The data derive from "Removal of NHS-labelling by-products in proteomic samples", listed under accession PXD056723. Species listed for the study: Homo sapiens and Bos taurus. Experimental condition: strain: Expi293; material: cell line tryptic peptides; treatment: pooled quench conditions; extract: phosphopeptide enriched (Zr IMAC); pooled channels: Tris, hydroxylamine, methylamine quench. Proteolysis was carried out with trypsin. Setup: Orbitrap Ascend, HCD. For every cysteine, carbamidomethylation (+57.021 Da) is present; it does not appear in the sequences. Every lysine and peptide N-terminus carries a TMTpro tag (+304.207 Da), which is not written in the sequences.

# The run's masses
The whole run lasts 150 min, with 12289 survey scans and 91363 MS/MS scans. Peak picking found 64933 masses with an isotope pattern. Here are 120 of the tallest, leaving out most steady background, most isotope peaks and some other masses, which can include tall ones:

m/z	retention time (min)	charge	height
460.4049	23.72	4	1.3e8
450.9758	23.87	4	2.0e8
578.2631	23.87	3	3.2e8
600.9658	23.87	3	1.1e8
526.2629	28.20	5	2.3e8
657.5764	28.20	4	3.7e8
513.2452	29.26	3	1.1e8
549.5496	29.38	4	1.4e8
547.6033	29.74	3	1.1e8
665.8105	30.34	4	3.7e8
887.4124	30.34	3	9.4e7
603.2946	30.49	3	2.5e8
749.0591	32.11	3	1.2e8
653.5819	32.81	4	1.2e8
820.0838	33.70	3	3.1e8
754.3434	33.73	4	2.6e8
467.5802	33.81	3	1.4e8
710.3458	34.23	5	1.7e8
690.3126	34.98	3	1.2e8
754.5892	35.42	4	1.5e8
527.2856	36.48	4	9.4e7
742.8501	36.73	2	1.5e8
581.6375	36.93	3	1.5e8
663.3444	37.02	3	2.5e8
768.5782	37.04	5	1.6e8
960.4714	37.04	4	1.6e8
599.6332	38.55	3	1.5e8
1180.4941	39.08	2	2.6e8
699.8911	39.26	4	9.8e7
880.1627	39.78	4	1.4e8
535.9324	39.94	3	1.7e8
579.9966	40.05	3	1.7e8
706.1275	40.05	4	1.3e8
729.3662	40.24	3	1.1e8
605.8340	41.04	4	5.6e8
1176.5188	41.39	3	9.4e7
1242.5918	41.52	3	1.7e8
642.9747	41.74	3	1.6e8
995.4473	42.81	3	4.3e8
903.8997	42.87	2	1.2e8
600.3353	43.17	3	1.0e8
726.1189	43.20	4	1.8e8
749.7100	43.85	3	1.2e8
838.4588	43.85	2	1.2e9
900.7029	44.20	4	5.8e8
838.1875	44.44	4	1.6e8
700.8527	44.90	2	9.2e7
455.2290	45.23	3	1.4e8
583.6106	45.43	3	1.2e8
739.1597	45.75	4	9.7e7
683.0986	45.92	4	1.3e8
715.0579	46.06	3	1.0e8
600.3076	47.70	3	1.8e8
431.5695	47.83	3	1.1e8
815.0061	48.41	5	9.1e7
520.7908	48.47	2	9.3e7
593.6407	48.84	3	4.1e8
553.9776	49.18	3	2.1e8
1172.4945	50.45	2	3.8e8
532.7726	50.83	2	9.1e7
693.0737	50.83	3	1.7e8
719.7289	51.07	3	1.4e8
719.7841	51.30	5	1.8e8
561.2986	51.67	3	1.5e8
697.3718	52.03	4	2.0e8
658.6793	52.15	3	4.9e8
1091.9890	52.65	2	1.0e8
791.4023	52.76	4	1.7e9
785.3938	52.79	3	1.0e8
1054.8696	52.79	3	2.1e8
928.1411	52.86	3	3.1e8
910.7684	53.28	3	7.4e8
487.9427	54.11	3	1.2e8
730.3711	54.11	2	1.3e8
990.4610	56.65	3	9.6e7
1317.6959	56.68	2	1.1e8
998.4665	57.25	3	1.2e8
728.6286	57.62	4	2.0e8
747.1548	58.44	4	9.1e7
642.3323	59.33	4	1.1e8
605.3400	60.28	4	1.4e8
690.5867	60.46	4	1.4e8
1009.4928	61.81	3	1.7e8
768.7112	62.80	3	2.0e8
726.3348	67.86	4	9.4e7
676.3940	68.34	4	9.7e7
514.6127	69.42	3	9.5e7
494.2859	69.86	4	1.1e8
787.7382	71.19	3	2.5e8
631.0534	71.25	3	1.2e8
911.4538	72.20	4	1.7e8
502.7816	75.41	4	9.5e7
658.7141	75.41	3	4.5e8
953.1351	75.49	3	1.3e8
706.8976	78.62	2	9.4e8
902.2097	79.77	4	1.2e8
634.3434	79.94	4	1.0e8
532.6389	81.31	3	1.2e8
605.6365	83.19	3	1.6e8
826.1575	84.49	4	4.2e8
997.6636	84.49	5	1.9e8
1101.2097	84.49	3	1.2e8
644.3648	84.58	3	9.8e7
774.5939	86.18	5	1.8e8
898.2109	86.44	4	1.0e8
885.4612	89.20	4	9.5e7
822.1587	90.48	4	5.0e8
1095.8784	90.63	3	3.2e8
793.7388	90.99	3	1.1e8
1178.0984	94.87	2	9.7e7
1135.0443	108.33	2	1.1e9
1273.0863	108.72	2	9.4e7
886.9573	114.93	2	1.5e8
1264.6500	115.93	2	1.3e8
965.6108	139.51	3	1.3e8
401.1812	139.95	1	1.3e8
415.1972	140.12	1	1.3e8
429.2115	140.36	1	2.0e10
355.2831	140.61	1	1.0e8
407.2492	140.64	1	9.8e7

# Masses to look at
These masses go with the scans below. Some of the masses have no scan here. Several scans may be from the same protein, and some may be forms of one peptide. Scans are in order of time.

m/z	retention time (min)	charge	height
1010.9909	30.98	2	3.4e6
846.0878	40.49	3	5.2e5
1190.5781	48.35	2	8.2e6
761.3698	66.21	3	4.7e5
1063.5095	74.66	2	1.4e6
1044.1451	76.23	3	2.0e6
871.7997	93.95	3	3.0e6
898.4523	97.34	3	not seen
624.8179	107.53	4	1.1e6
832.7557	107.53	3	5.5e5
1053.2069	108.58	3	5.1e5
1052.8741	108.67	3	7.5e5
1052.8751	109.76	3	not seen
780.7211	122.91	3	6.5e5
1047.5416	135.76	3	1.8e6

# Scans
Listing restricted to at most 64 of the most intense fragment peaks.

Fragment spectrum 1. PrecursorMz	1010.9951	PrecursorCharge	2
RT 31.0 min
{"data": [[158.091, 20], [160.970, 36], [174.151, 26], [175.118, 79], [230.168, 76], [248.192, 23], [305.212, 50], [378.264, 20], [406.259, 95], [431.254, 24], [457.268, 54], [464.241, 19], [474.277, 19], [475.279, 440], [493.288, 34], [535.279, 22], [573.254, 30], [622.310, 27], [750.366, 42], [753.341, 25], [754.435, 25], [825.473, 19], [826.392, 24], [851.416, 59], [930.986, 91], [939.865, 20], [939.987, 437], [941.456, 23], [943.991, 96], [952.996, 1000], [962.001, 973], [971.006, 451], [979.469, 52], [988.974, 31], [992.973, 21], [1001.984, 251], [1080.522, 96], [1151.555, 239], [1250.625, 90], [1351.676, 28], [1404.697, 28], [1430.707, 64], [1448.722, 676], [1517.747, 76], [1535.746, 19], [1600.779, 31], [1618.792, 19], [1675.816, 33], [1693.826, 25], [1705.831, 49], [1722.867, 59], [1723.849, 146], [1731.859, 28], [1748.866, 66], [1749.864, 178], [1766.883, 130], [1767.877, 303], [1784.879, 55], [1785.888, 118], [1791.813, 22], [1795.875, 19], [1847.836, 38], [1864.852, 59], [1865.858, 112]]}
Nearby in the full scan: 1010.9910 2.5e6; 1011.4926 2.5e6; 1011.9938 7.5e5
Shortlist:
1. TS(ph)PTVATQTGASATSTR (99%)
Source protein: Protein FAM117B (FAM117B, Q6P1L5)
Identified fragments:
  158.091 y1-NH3
  175.118 y1
  305.212 tag ion
  378.264 a1
  406.259 b1
  464.241 y4
  475.279 b2-H3PO4
  535.279 y5
  573.254 b2
  622.310 y6
  750.366 y8
  753.341 b4-H2O
  851.416 y9
  941.456 b6
  962.001 precursor-H3PO4^2
  979.469 y10
  1001.984 precursor-H2O^2
  1080.522 y11
  1151.555 y12
  1250.625 y13
  1351.676 y14
  1430.707 y15-H2O
  1448.722 y15
  1517.747 y16-H3PO4
  1748.866 b16-H3PO4

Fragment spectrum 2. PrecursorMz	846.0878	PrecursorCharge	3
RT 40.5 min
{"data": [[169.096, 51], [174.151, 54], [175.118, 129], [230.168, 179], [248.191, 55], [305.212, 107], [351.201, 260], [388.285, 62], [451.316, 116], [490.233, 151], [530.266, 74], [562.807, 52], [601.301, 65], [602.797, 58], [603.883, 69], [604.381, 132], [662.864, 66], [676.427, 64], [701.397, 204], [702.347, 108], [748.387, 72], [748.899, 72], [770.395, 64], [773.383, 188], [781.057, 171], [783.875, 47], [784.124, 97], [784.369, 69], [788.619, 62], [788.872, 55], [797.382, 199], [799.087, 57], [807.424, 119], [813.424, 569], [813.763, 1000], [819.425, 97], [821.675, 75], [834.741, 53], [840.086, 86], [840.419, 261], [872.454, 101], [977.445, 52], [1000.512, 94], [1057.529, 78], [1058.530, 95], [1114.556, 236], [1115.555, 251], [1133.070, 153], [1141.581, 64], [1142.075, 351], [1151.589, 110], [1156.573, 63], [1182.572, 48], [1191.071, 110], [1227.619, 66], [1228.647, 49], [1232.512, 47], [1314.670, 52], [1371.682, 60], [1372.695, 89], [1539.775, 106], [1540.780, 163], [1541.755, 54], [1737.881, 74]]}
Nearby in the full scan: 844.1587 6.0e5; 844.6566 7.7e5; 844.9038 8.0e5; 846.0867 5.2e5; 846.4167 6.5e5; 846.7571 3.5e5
Shortlist:
1. RNGS(ph)PTPAGSLGGGAVATAGGPGSR (99%)
Source protein: Protein FAM117B (FAM117B, Q6P1L5)
Identified fragments:
  169.096 internal PA
  175.118 y1
  305.212 tag ion
  351.201 b4-H3PO4^2
  490.233 b6-H2O^2
  530.266 y6
  562.807 b9-H3PO4^2
  601.301 y7
  602.797 b9-H2O^2
  604.381 a3
  662.864 b11-H3PO4^2
  701.397 b4-H3PO4
  702.347 y8
  748.387 b14-H3PO4^2
  770.395 y19^2
  773.383 y9
  788.872 b14-NH3^2
  797.382 b14^2
  813.424 precursor-H3PO4^3
  813.763 precursor-H3PO4^3 iso1
  840.086 precursor-H2O^3
  840.419 precursor-NH3^3
  872.454 y10
  1000.512 y12
  1057.529 y13
  1058.530 y13 iso1
  1114.556 y14
  1115.555 y14 iso1
  1314.670 y16
  1371.682 y17
  1372.695 y17 iso1
  1539.775 y19
  1540.780 y19 iso1
  1737.881 y21

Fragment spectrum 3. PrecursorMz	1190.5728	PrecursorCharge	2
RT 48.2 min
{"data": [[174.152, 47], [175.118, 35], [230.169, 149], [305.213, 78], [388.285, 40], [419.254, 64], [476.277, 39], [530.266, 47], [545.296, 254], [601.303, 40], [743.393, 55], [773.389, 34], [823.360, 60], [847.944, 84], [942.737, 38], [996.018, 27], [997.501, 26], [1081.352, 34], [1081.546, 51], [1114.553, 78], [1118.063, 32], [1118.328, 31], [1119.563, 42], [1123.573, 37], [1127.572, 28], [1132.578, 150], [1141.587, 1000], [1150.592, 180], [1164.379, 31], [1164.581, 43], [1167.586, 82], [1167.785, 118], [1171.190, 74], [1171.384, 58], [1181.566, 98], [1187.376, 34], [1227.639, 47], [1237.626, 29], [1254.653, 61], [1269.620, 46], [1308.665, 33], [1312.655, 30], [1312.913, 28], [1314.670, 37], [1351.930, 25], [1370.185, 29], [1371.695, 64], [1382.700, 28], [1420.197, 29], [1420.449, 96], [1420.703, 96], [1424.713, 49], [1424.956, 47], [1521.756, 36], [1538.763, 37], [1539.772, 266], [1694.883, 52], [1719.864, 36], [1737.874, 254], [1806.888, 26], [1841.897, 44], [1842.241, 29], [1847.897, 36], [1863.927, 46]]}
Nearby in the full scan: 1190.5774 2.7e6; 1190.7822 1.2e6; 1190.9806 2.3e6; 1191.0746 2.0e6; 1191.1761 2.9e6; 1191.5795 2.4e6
Compared with scan 2, this peptide measures about 156.11 Da lighter. The peaks in common include scan 2's y6, y7, y9, y14, y16, y17, y19 and y21.
Shortlist:
1. NGS(ph)PTPAGSLGGGAVATAGGPGSR (99%)
Source protein: Protein FAM117B (FAM117B, Q6P1L5)
Identified fragments:
  175.118 y1
  305.213 tag ion
  419.254 b1
  476.277 b2
  530.266 y6
  545.296 b3-H3PO4
  601.303 y7
  743.393 b5-H3PO4
  773.389 y9
  823.360 b5-H2O
  1114.553 y14
  1141.587 precursor-H3PO4^2
  1181.566 precursor-H2O^2
  1227.639 y15
  1314.670 y16
  1371.695 y17
  1424.713 y18-H2O
  1521.756 y19-H2O
  1539.772 y19
  1719.864 y21-H2O
  1737.874 y21
  1806.888 y22-H3PO4
  1863.927 y23-H3PO4

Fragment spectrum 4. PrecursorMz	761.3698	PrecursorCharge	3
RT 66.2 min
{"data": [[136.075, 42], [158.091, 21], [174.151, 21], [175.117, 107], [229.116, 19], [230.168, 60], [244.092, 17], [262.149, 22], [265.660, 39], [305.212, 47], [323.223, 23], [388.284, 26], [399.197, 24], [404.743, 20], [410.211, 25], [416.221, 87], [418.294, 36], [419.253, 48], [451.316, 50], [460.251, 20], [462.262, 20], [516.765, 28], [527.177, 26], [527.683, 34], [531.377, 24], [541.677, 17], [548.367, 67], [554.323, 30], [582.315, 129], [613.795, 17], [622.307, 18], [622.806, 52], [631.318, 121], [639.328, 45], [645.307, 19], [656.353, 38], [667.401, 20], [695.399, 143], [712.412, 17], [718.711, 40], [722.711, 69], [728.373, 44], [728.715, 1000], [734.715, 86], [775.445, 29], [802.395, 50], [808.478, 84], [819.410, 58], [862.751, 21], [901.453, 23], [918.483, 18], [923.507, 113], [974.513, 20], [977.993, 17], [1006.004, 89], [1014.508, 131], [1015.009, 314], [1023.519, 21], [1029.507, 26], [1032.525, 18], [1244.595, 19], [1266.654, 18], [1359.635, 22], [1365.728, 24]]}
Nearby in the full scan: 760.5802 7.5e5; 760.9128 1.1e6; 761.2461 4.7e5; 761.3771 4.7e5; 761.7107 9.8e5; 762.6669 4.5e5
Shortlist:
1. NYILDQTNVYGS(ph)AQRR (99%)
Source protein: Heterogeneous nuclear ribonucleoprotein U-like protein 1 (HNRNPUL1, Q9BUJ2)
Identified fragments:
  136.075 immonium Y
  158.091 y1-NH3
  175.117 y1
  229.116 internal LD
  244.092 internal DQ
  265.660 y4^2
  305.212 tag ion
  410.211 y7-H3PO4^2
  419.253 b1
  516.765 y9-H3PO4^2
  554.323 a2
  582.315 b2
  631.318 y11-H3PO4^2
  656.353 y6-H3PO4
  667.401 a3
  695.399 b3
  728.715 precursor-H3PO4^3
  808.478 b4
  819.410 y7-H3PO4
  918.483 y8-H3PO4
  923.507 b5
  1032.525 y9-H3PO4
  1266.654 b8
  1365.728 b9

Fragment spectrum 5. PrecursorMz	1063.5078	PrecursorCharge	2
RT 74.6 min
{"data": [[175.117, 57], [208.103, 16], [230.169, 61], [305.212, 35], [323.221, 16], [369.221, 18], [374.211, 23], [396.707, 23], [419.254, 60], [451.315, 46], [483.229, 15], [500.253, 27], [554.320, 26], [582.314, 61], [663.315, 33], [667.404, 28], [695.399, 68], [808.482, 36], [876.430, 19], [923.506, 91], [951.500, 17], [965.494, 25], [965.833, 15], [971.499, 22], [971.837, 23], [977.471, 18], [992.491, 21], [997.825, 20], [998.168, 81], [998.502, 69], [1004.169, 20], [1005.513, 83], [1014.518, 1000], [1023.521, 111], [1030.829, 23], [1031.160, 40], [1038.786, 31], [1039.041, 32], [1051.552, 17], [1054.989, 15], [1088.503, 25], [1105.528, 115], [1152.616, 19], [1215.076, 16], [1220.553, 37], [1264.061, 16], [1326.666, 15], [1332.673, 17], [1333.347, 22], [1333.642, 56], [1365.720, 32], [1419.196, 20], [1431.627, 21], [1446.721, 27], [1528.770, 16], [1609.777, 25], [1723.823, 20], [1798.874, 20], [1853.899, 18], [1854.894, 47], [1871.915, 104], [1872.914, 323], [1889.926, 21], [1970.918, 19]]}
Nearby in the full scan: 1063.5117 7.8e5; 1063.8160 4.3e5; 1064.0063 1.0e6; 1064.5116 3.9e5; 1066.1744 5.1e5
Relative to scan 4, this peptide measures about 156.09 Da lighter. Recurring here: that scan's b1, b2, b3, b4, b5, b9 and y1.
Shortlist:
1. NYILDQTNVYGS(ph)AQR (99%)
Source protein: Heterogeneous nuclear ribonucleoprotein U-like protein 1 (HNRNPUL1, Q9BUJ2)
Identified fragments:
  175.117 y1
  305.212 tag ion
  374.211 y3
  419.254 b1
  500.253 y5-H3PO4
  554.320 a2
  582.314 b2
  663.315 y6-H3PO4
  667.404 a3
  695.399 b3
  808.482 b4
  876.430 y8-H3PO4
  923.506 b5
  977.471 y9-H3PO4
  1014.518 precursor-H3PO4^2
  1054.989 precursor-NH3^2
  1105.528 y10-H3PO4
  1152.616 b7
  1220.553 y11-H3PO4
  1333.642 y12-H3PO4
  1365.720 b9
  1446.721 y13-H3PO4
  1528.770 b10
  1609.777 y14-H3PO4

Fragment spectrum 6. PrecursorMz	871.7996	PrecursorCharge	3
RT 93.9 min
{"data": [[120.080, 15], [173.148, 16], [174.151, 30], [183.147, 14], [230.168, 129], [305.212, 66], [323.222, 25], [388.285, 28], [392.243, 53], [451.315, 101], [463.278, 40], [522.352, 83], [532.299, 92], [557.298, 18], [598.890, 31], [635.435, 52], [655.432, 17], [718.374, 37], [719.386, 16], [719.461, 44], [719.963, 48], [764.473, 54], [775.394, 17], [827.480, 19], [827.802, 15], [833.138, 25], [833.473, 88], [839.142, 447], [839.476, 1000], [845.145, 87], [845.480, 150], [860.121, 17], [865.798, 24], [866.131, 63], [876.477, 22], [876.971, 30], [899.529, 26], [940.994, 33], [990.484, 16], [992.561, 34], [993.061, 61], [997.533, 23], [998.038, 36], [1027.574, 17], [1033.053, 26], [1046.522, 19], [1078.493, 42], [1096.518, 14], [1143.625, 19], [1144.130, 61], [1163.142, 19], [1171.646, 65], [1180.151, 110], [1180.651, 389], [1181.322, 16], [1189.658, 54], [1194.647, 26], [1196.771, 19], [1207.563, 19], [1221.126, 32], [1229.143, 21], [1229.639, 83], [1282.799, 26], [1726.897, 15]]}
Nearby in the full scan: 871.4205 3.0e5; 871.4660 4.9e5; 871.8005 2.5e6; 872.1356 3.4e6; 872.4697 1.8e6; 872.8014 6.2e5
Shortlist:
1. SAS(ph)WGSTDQLKEIAK (99%)
Source protein: Protein FAM117B (FAM117B, Q6P1L5)
Identified fragments:
  305.212 tag ion
  392.243 b1
  451.315 y1
  463.278 b2
  522.352 y2
  532.299 b3-H3PO4
  598.890 y5^2
  635.435 y3
  655.432 y6^2
  718.374 b4-H3PO4
  719.461 y7^2
  719.963 y7^2 iso1
  764.473 y4
  775.394 b5-H3PO4
  839.142 precursor-H3PO4^3
  839.476 precursor-H3PO4^3 iso1
  865.798 precursor-H2O^3
  866.131 precursor-NH3^3
  876.477 b11-H3PO4^2
  876.971 b11-H3PO4^2 iso1
  899.529 y11^2
  940.994 b12-H3PO4^2
  992.561 y12^2
  993.061 y12^2 iso1
  997.533 b13-H3PO4^2
  998.038 b13-H3PO4^2 iso1
  1033.053 b14-H3PO4^2
  1046.522 b13^2
  1078.493 b8-H3PO4
  1196.771 y5

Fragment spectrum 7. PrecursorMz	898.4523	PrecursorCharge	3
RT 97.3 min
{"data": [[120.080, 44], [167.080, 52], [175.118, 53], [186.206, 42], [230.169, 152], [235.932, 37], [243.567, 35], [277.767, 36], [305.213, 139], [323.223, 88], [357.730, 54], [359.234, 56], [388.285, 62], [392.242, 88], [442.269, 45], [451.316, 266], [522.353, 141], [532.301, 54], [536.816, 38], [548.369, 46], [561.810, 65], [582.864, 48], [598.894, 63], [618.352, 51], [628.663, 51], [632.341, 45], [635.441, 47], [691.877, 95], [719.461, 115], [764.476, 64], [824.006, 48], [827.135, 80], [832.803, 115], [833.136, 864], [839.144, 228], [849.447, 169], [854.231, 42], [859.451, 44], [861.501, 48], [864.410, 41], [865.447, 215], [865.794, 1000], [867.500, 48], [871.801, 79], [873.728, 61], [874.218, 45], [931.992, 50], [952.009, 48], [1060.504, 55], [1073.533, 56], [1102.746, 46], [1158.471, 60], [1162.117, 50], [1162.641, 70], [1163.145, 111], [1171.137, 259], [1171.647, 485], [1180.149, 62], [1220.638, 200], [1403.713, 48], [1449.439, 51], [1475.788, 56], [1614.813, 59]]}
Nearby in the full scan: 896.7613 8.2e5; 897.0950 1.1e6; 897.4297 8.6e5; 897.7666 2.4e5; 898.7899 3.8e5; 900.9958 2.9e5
Relative to scan 6, the neutral mass is about 79.96 Da heavier. Shared peaks include scan 6's b1, y1, y2, y3, y4, y5^2 and y7^2.
Shortlist:
1. SAS(ph)WGS(ph)TDQLKEIAK (70%)
2. SAS(ph)WGST(ph)DQLKEIAK (25%)
The doubt is over which residue is modified.
Source protein: Protein FAM117B (FAM117B, Q6P1L5)
Identified fragments (best match):
  305.213 tag ion
  392.242 b1
  451.316 y1
  522.353 y2
  532.301 b3-H3PO4
  598.894 y5^2
  635.441 y3
  719.461 y7^2
  764.476 y4
  865.794 precursor-H3PO4^3
  1158.471 b8-H3PO4

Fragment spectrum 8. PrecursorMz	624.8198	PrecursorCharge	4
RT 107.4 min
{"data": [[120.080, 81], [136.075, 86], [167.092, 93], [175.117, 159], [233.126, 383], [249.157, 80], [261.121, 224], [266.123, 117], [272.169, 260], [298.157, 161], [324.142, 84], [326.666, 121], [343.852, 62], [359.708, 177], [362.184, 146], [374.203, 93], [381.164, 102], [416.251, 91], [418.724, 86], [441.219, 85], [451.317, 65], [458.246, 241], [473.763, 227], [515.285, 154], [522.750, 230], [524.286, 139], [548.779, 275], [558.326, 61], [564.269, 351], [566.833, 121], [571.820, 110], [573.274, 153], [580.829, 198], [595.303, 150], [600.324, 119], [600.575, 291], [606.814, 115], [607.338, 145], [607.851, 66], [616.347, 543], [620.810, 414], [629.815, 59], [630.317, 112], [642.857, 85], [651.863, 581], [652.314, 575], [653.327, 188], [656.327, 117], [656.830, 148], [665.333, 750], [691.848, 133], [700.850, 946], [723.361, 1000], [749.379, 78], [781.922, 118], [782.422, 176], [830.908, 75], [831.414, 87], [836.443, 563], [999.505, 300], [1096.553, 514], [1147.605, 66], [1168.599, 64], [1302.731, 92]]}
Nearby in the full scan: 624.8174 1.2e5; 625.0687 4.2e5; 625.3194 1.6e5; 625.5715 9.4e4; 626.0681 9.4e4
Shortlist:
1. RTSS(ph)LDTLAAPYLAGHWPR (45%)
2. RTS(ph)SLDTLAAPYLAGHWPR (40%)
3. RT(ph)SSLDTLAAPYLAGHWPR (15%)
The doubt is over which residue is modified.
Source protein: Protein FAM117B (FAM117B, Q6P1L5)
Identified fragments (best match):
  136.075 immonium Y
  175.117 y1
  233.126 internal PY-CO
  261.121 internal PY
  266.123 internal AGH
  272.169 y2
  298.157 y4^2
  324.142 internal HW
  326.666 y5^2
  359.708 b4-H3PO4^2
  362.184 y6^2
  374.203 internal PYL
  381.164 internal GHW
  416.251 b5-H3PO4^2
  418.724 y7^2
  441.219 y3-NH3
  458.246 y3
  473.763 b6-H3PO4^2
  522.750 b6^2
  524.286 b7-H3PO4^2
  548.779 y9^2
  564.269 b7-H2O^2
  573.274 b7^2
  580.829 b8-H3PO4^2
  595.303 y4
  600.324 precursor-H3PO4^4
  600.575 precursor-H3PO4^4 iso1
  616.347 b9-H3PO4^2
  620.810 b8-H2O^2
  629.815 b8^2
  651.863 b10-H3PO4^2
  656.327 b9-H2O^2
  656.830 b9-H2O^2 iso1
  665.333 b9^2
  691.848 b10-H2O^2
  700.850 b10^2
  723.361 y6
  749.379 b11^2
  781.922 b12-H3PO4^2
  782.422 b12-H3PO4^2 iso1
  830.908 b12^2
  831.414 b12^2 iso1
  836.443 y7
  999.505 y8
  1096.553 y9
  1302.731 b10-H3PO4

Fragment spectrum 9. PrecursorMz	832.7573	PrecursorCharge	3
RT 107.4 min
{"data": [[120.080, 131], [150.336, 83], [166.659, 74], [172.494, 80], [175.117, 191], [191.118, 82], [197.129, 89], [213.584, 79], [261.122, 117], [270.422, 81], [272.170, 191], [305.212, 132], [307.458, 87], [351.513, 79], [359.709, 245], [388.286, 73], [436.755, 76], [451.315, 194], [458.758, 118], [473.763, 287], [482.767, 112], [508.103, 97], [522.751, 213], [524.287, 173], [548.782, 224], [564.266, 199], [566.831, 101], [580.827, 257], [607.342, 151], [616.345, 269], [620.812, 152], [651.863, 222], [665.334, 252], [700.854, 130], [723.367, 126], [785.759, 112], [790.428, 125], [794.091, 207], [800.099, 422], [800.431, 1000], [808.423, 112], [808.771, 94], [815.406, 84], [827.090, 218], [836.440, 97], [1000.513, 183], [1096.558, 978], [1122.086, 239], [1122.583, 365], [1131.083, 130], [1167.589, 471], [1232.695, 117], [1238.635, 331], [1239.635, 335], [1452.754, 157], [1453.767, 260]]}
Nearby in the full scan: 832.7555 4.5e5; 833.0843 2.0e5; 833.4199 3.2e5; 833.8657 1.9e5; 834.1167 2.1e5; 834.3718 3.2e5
Shortlist:
1. RTSS(ph)LDTLAAPYLAGHWPR (55%)
2. RTS(ph)SLDTLAAPYLAGHWPR (30%)
3. RT(ph)SSLDTLAAPYLAGHWPR (15%)
The doubt is over which residue is modified.
Source protein: Protein FAM117B (FAM117B, Q6P1L5)
Identified fragments (best match):
  175.117 y1
  261.122 internal PY
  272.170 y2
  305.212 tag ion
  359.709 b4-H3PO4^2
  473.763 b6-H3PO4^2
  522.751 b6^2
  524.287 b7-H3PO4^2
  548.782 y9^2
  564.266 b7-H2O^2
  580.827 b8-H3PO4^2
  616.345 b9-H3PO4^2
  620.812 b8-H2O^2
  651.863 b10-H3PO4^2
  665.334 b9^2
  700.854 b10^2
  723.367 y6
  800.099 precursor-H3PO4^3
  800.431 precursor-H3PO4^3 iso1
  827.090 precursor-NH3^3
  836.440 y7
  1096.558 y9
  1167.589 y10
  1238.635 y11
  1239.635 y11 iso1
  1452.754 y13
  1453.767 y13 iso1

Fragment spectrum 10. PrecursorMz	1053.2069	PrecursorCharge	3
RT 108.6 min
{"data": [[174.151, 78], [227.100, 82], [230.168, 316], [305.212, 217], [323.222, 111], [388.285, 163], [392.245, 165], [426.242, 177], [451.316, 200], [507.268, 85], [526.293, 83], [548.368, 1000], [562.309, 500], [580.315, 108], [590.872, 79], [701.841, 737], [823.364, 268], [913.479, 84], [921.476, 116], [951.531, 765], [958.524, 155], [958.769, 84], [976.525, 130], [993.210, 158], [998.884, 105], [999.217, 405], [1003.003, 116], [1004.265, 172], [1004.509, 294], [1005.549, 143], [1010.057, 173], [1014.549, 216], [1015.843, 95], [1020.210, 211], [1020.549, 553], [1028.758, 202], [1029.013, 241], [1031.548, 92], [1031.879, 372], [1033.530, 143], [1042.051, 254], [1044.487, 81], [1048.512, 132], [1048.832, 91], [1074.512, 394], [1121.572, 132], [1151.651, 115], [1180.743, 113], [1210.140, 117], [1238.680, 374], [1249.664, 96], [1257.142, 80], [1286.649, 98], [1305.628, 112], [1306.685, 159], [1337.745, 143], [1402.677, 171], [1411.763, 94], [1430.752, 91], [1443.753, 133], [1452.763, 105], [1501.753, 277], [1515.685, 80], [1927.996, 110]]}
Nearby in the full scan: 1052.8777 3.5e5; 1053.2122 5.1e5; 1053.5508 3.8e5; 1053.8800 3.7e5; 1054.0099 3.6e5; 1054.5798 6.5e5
Shortlist:
1. STS(ph)PFGIPEEASEM(ox)LEAKPK as its M+1 isotope (80%)
2. ST(ph)SPFGIPEEASEM(ox)LEAKPK as its M+1 isotope (5%)
The doubt is over which residue is modified.
Source protein: G-protein coupled receptor-associated sorting protein 2 (GPRASP2, Q96D09)
Identified fragments (best match):
  305.212 tag ion
  392.245 b1
  451.316 y1
  548.368 y2
  562.309 b3-H3PO4
  590.872 y5^2
  976.525 b7-H3PO4
  1010.057 y13-CH4SO^2
  1020.210 precursor-H3PO4^3
  1020.549 precursor-H3PO4^3 iso1
  1031.548 precursor-CH4SO^3
  1031.879 precursor-CH4SO^3 iso1
  1033.530 y13-NH3^2
  1042.051 y13^2
  1074.512 b7
  1180.743 y5

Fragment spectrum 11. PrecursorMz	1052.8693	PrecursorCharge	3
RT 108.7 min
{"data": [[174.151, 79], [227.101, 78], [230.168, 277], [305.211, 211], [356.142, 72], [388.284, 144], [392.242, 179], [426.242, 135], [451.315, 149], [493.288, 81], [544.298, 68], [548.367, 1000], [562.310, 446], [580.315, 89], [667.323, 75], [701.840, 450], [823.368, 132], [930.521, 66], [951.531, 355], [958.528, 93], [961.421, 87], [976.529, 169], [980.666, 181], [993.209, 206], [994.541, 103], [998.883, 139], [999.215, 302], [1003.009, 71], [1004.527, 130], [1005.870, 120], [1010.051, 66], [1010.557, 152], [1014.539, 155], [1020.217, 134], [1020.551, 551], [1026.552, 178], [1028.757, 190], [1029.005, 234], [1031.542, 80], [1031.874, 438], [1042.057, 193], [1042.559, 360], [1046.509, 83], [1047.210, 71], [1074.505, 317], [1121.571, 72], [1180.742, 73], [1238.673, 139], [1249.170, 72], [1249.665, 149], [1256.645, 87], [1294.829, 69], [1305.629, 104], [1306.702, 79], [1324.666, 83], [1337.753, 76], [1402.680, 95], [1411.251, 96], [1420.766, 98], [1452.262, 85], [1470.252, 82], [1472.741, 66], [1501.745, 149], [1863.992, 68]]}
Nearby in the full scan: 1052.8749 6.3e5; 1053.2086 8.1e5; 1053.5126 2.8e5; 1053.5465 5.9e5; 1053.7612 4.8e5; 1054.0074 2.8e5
Shortlist:
1. STS(ph)PFGIPEEASEM(ox)LEAKPK (90%)
Source protein: G-protein coupled receptor-associated sorting protein 2 (GPRASP2, Q96D09)
Identified fragments:
  305.211 tag ion
  356.142 internal PEE
  392.242 b1
  451.315 y1
  493.288 b2
  548.367 y2
  562.310 b3-H3PO4
  961.421 b6
  976.529 b7-H3PO4
  980.666 y3
  1010.051 y13-CH4SO^2
  1010.557 y13-CH4SO^2 iso1
  1020.217 precursor-H3PO4^3
  1031.542 precursor-CH4SO^3
  1042.057 y13^2
  1042.559 y13^2 iso1
  1046.509 a7
  1074.505 b7
  1180.742 y5
  1249.170 y17^2
  1249.665 y17^2 iso1

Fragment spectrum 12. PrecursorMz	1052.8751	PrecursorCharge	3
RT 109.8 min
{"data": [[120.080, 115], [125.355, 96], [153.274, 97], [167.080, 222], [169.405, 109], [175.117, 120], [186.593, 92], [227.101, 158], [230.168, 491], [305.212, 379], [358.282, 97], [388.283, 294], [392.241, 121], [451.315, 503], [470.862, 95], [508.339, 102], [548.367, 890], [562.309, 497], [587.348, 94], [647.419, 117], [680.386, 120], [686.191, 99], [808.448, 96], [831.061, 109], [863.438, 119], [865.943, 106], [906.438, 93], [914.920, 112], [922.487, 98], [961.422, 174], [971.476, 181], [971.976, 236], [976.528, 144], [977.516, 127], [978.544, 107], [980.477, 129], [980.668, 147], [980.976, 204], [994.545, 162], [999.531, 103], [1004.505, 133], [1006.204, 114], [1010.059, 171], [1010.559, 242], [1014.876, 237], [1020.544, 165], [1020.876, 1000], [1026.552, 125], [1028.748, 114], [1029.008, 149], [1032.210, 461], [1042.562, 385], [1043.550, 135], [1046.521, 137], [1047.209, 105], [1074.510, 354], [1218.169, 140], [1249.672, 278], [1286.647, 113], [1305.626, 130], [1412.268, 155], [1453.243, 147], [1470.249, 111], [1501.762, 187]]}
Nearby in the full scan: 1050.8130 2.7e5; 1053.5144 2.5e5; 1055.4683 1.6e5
Same precursor as scan 11. Shared peaks include that scan's b1, b6, b7, y1, y2 and y3.
Shortlist:
1. STS(ph)PFGIPEEASEM(ox)LEAKPK (85%)
2. ST(ph)SPFGIPEEASEM(ox)LEAKPK (5%)
The doubt is over which residue is modified.
Source protein: G-protein coupled receptor-associated sorting protein 2 (GPRASP2, Q96D09)
Identified fragments (best match):
  120.080 immonium F
  305.212 tag ion
  392.241 b1
  451.315 y1
  548.367 y2
  562.309 b3-H3PO4
  647.419 y6^2
  863.438 b6-H3PO4
  961.422 b6
  976.528 b7-H3PO4
  980.668 y3
  1047.209 precursor-NH3^3
  1074.510 b7

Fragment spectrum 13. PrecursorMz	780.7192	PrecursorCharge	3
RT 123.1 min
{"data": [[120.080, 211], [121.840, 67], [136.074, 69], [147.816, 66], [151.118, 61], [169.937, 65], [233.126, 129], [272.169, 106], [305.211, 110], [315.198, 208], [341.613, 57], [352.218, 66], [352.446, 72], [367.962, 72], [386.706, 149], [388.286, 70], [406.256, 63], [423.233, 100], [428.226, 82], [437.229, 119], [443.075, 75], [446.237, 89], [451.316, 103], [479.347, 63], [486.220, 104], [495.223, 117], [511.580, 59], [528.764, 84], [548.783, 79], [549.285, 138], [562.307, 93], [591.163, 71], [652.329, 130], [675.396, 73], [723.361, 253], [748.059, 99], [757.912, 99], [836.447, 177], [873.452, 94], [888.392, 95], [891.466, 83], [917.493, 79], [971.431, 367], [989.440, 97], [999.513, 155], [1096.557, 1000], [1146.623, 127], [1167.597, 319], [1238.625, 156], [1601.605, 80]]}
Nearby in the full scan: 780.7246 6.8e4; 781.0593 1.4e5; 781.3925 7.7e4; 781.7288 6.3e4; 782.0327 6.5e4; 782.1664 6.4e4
Shortlist:
1. TS(ph)SLDTLAAPYLAGHWPR (55%)
2. TSS(ph)LDTLAAPYLAGHWPR (40%)
The doubt is over which residue is modified.
Source protein: Protein FAM117B (FAM117B, Q6P1L5)
Identified fragments (best match):
  136.074 immonium Y
  272.169 y2
  305.211 tag ion
  406.256 b1
  548.783 y9^2
  562.307 b3-H3PO4
  652.329 y5
  675.396 b4-H3PO4
  723.361 y6
  748.059 precursor-H3PO4^3
  836.447 y7
  888.392 b5
  891.466 b6-H3PO4
  971.431 b6-H2O
  989.440 b6
  999.513 y8
  1096.557 y9
  1146.623 b9-H3PO4
  1167.597 y10
  1238.625 y11

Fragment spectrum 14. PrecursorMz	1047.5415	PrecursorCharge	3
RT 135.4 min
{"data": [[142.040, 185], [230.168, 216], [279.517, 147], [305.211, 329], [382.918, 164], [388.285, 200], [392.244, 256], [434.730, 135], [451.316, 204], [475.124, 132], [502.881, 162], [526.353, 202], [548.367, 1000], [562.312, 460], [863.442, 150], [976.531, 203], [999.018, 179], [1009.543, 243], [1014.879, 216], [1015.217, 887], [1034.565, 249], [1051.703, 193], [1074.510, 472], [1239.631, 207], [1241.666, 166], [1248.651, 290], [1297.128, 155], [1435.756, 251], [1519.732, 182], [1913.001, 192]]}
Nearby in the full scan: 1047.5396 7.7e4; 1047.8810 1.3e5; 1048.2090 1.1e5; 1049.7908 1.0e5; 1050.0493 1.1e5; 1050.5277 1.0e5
Compared with scan 11, the neutral mass is about 15.98 Da lighter. The peaks in common include that scan's b1, b7, y1 and y2.
Shortlist:
1. STS(ph)PFGIPEEASEMLEAKPK (85%)
2. none of these (15%)
Source protein: G-protein coupled receptor-associated sorting protein 2 (GPRASP2, Q96D09)
Identified fragments:
  305.211 tag ion
  392.244 b1
  451.316 y1
  526.353 y4^2
  548.367 y2
  562.312 b3-H3PO4
  976.531 b7-H3PO4
  1014.879 precursor-H3PO4^3
  1051.703 y4
  1074.510 b7
  1297.128 b18^2

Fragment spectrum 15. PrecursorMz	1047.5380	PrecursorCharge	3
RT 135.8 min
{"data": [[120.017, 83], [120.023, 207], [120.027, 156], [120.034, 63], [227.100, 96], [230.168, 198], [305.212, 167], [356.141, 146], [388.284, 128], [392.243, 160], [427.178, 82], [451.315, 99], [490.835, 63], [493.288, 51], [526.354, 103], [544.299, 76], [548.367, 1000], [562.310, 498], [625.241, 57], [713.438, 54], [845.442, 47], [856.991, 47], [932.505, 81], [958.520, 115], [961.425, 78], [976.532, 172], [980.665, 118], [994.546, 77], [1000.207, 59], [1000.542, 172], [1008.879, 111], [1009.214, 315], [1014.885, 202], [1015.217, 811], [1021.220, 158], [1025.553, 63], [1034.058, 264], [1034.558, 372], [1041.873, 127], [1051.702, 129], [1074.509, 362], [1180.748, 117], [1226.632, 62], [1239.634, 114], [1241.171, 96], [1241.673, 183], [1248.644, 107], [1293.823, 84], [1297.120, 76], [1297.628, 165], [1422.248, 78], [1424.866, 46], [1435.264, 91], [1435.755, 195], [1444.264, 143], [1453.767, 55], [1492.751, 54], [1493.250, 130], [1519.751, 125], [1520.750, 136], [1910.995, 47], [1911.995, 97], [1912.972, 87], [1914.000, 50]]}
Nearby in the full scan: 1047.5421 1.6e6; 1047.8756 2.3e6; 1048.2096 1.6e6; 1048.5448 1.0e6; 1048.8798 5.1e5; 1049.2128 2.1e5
The same precursor as scan 14 and at about the same time. Shared peaks include that scan's b1, b7, b18^2, y1, y2, y4 and y4^2.
Shortlist:
1. STS(ph)PFGIPEEASEMLEAKPK (99%)
Source protein: G-protein coupled receptor-associated sorting protein 2 (GPRASP2, Q96D09)
Identified fragments:
  227.100 internal PE
  305.212 tag ion
  356.141 internal PEE
  392.243 b1
  427.178 internal PEEA
  451.315 y1
  490.835 y3^2
  493.288 b2
  526.354 y4^2
  548.367 y2
  562.310 b3-H3PO4
  961.425 b6
  976.532 b7-H3PO4
  980.665 y3
  1014.885 precursor-H3PO4^3
  1025.553 y13-NH3^2
  1034.058 y13^2
  1034.558 y13^2 iso1
  1041.873 precursor-NH3^3
  1051.702 y4
  1074.509 b7
  1180.748 y5
  1241.171 y17^2
  1241.673 y17^2 iso1
  1293.823 y6
  1297.120 b18^2
  1297.628 b18^2 iso1
  1424.866 y7

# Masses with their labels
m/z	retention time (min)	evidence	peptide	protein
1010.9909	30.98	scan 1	TS(ph)PTVATQTGASATSTR	FAM117B
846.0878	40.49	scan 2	RNGS(ph)PTPAGSLGGGAVATAGGPGSR	FAM117B
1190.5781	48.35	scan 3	NGS(ph)PTPAGSLGGGAVATAGGPGSR	FAM117B
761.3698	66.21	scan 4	NYILDQTNVYGS(ph)AQRR	HNRNPUL1
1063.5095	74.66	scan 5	NYILDQTNVYGS(ph)AQR	HNRNPUL1
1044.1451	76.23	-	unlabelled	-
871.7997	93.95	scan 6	SAS(ph)WGSTDQLKEIAK	FAM117B
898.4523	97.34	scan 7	SAS(ph)WGS(ph)TDQLKEIAK (site uncertain)	FAM117B
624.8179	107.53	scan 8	RTSS(ph)LDTLAAPYLAGHWPR (site uncertain)	FAM117B
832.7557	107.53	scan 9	RTSS(ph)LDTLAAPYLAGHWPR (site uncertain)	FAM117B
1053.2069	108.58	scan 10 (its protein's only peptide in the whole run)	STS(ph)PFGIPEEASEM(ox)LEAKPK as its M+1 isotope (site uncertain)	GPRASP2 (rests on one peptide)
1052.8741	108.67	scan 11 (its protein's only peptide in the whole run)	STS(ph)PFGIPEEASEM(ox)LEAKPK	GPRASP2 (rests on one peptide)
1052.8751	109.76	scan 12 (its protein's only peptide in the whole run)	STS(ph)PFGIPEEASEM(ox)LEAKPK (site uncertain)	GPRASP2 (rests on one peptide)
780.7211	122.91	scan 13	TS(ph)SLDTLAAPYLAGHWPR (site uncertain)	FAM117B
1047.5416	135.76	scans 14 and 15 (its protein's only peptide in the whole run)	STS(ph)PFGIPEEASEMLEAKPK	GPRASP2 (rests on one peptide)

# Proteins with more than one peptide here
- Scans 1, 2, 3, 6, 7, 8, 9 and 13: 6 peptides of Protein FAM117B (FAM117B, Q6P1L5). These scans cover residues 7-31, 105-121, 217-235 and 271-285 of its 589 residues.
- Scans 4 and 5: 2 peptides of Heterogeneous nuclear ribonucleoprotein U-like protein 1 (HNRNPUL1, Q9BUJ2). These scans cover residues 501-516 of its 856 residues.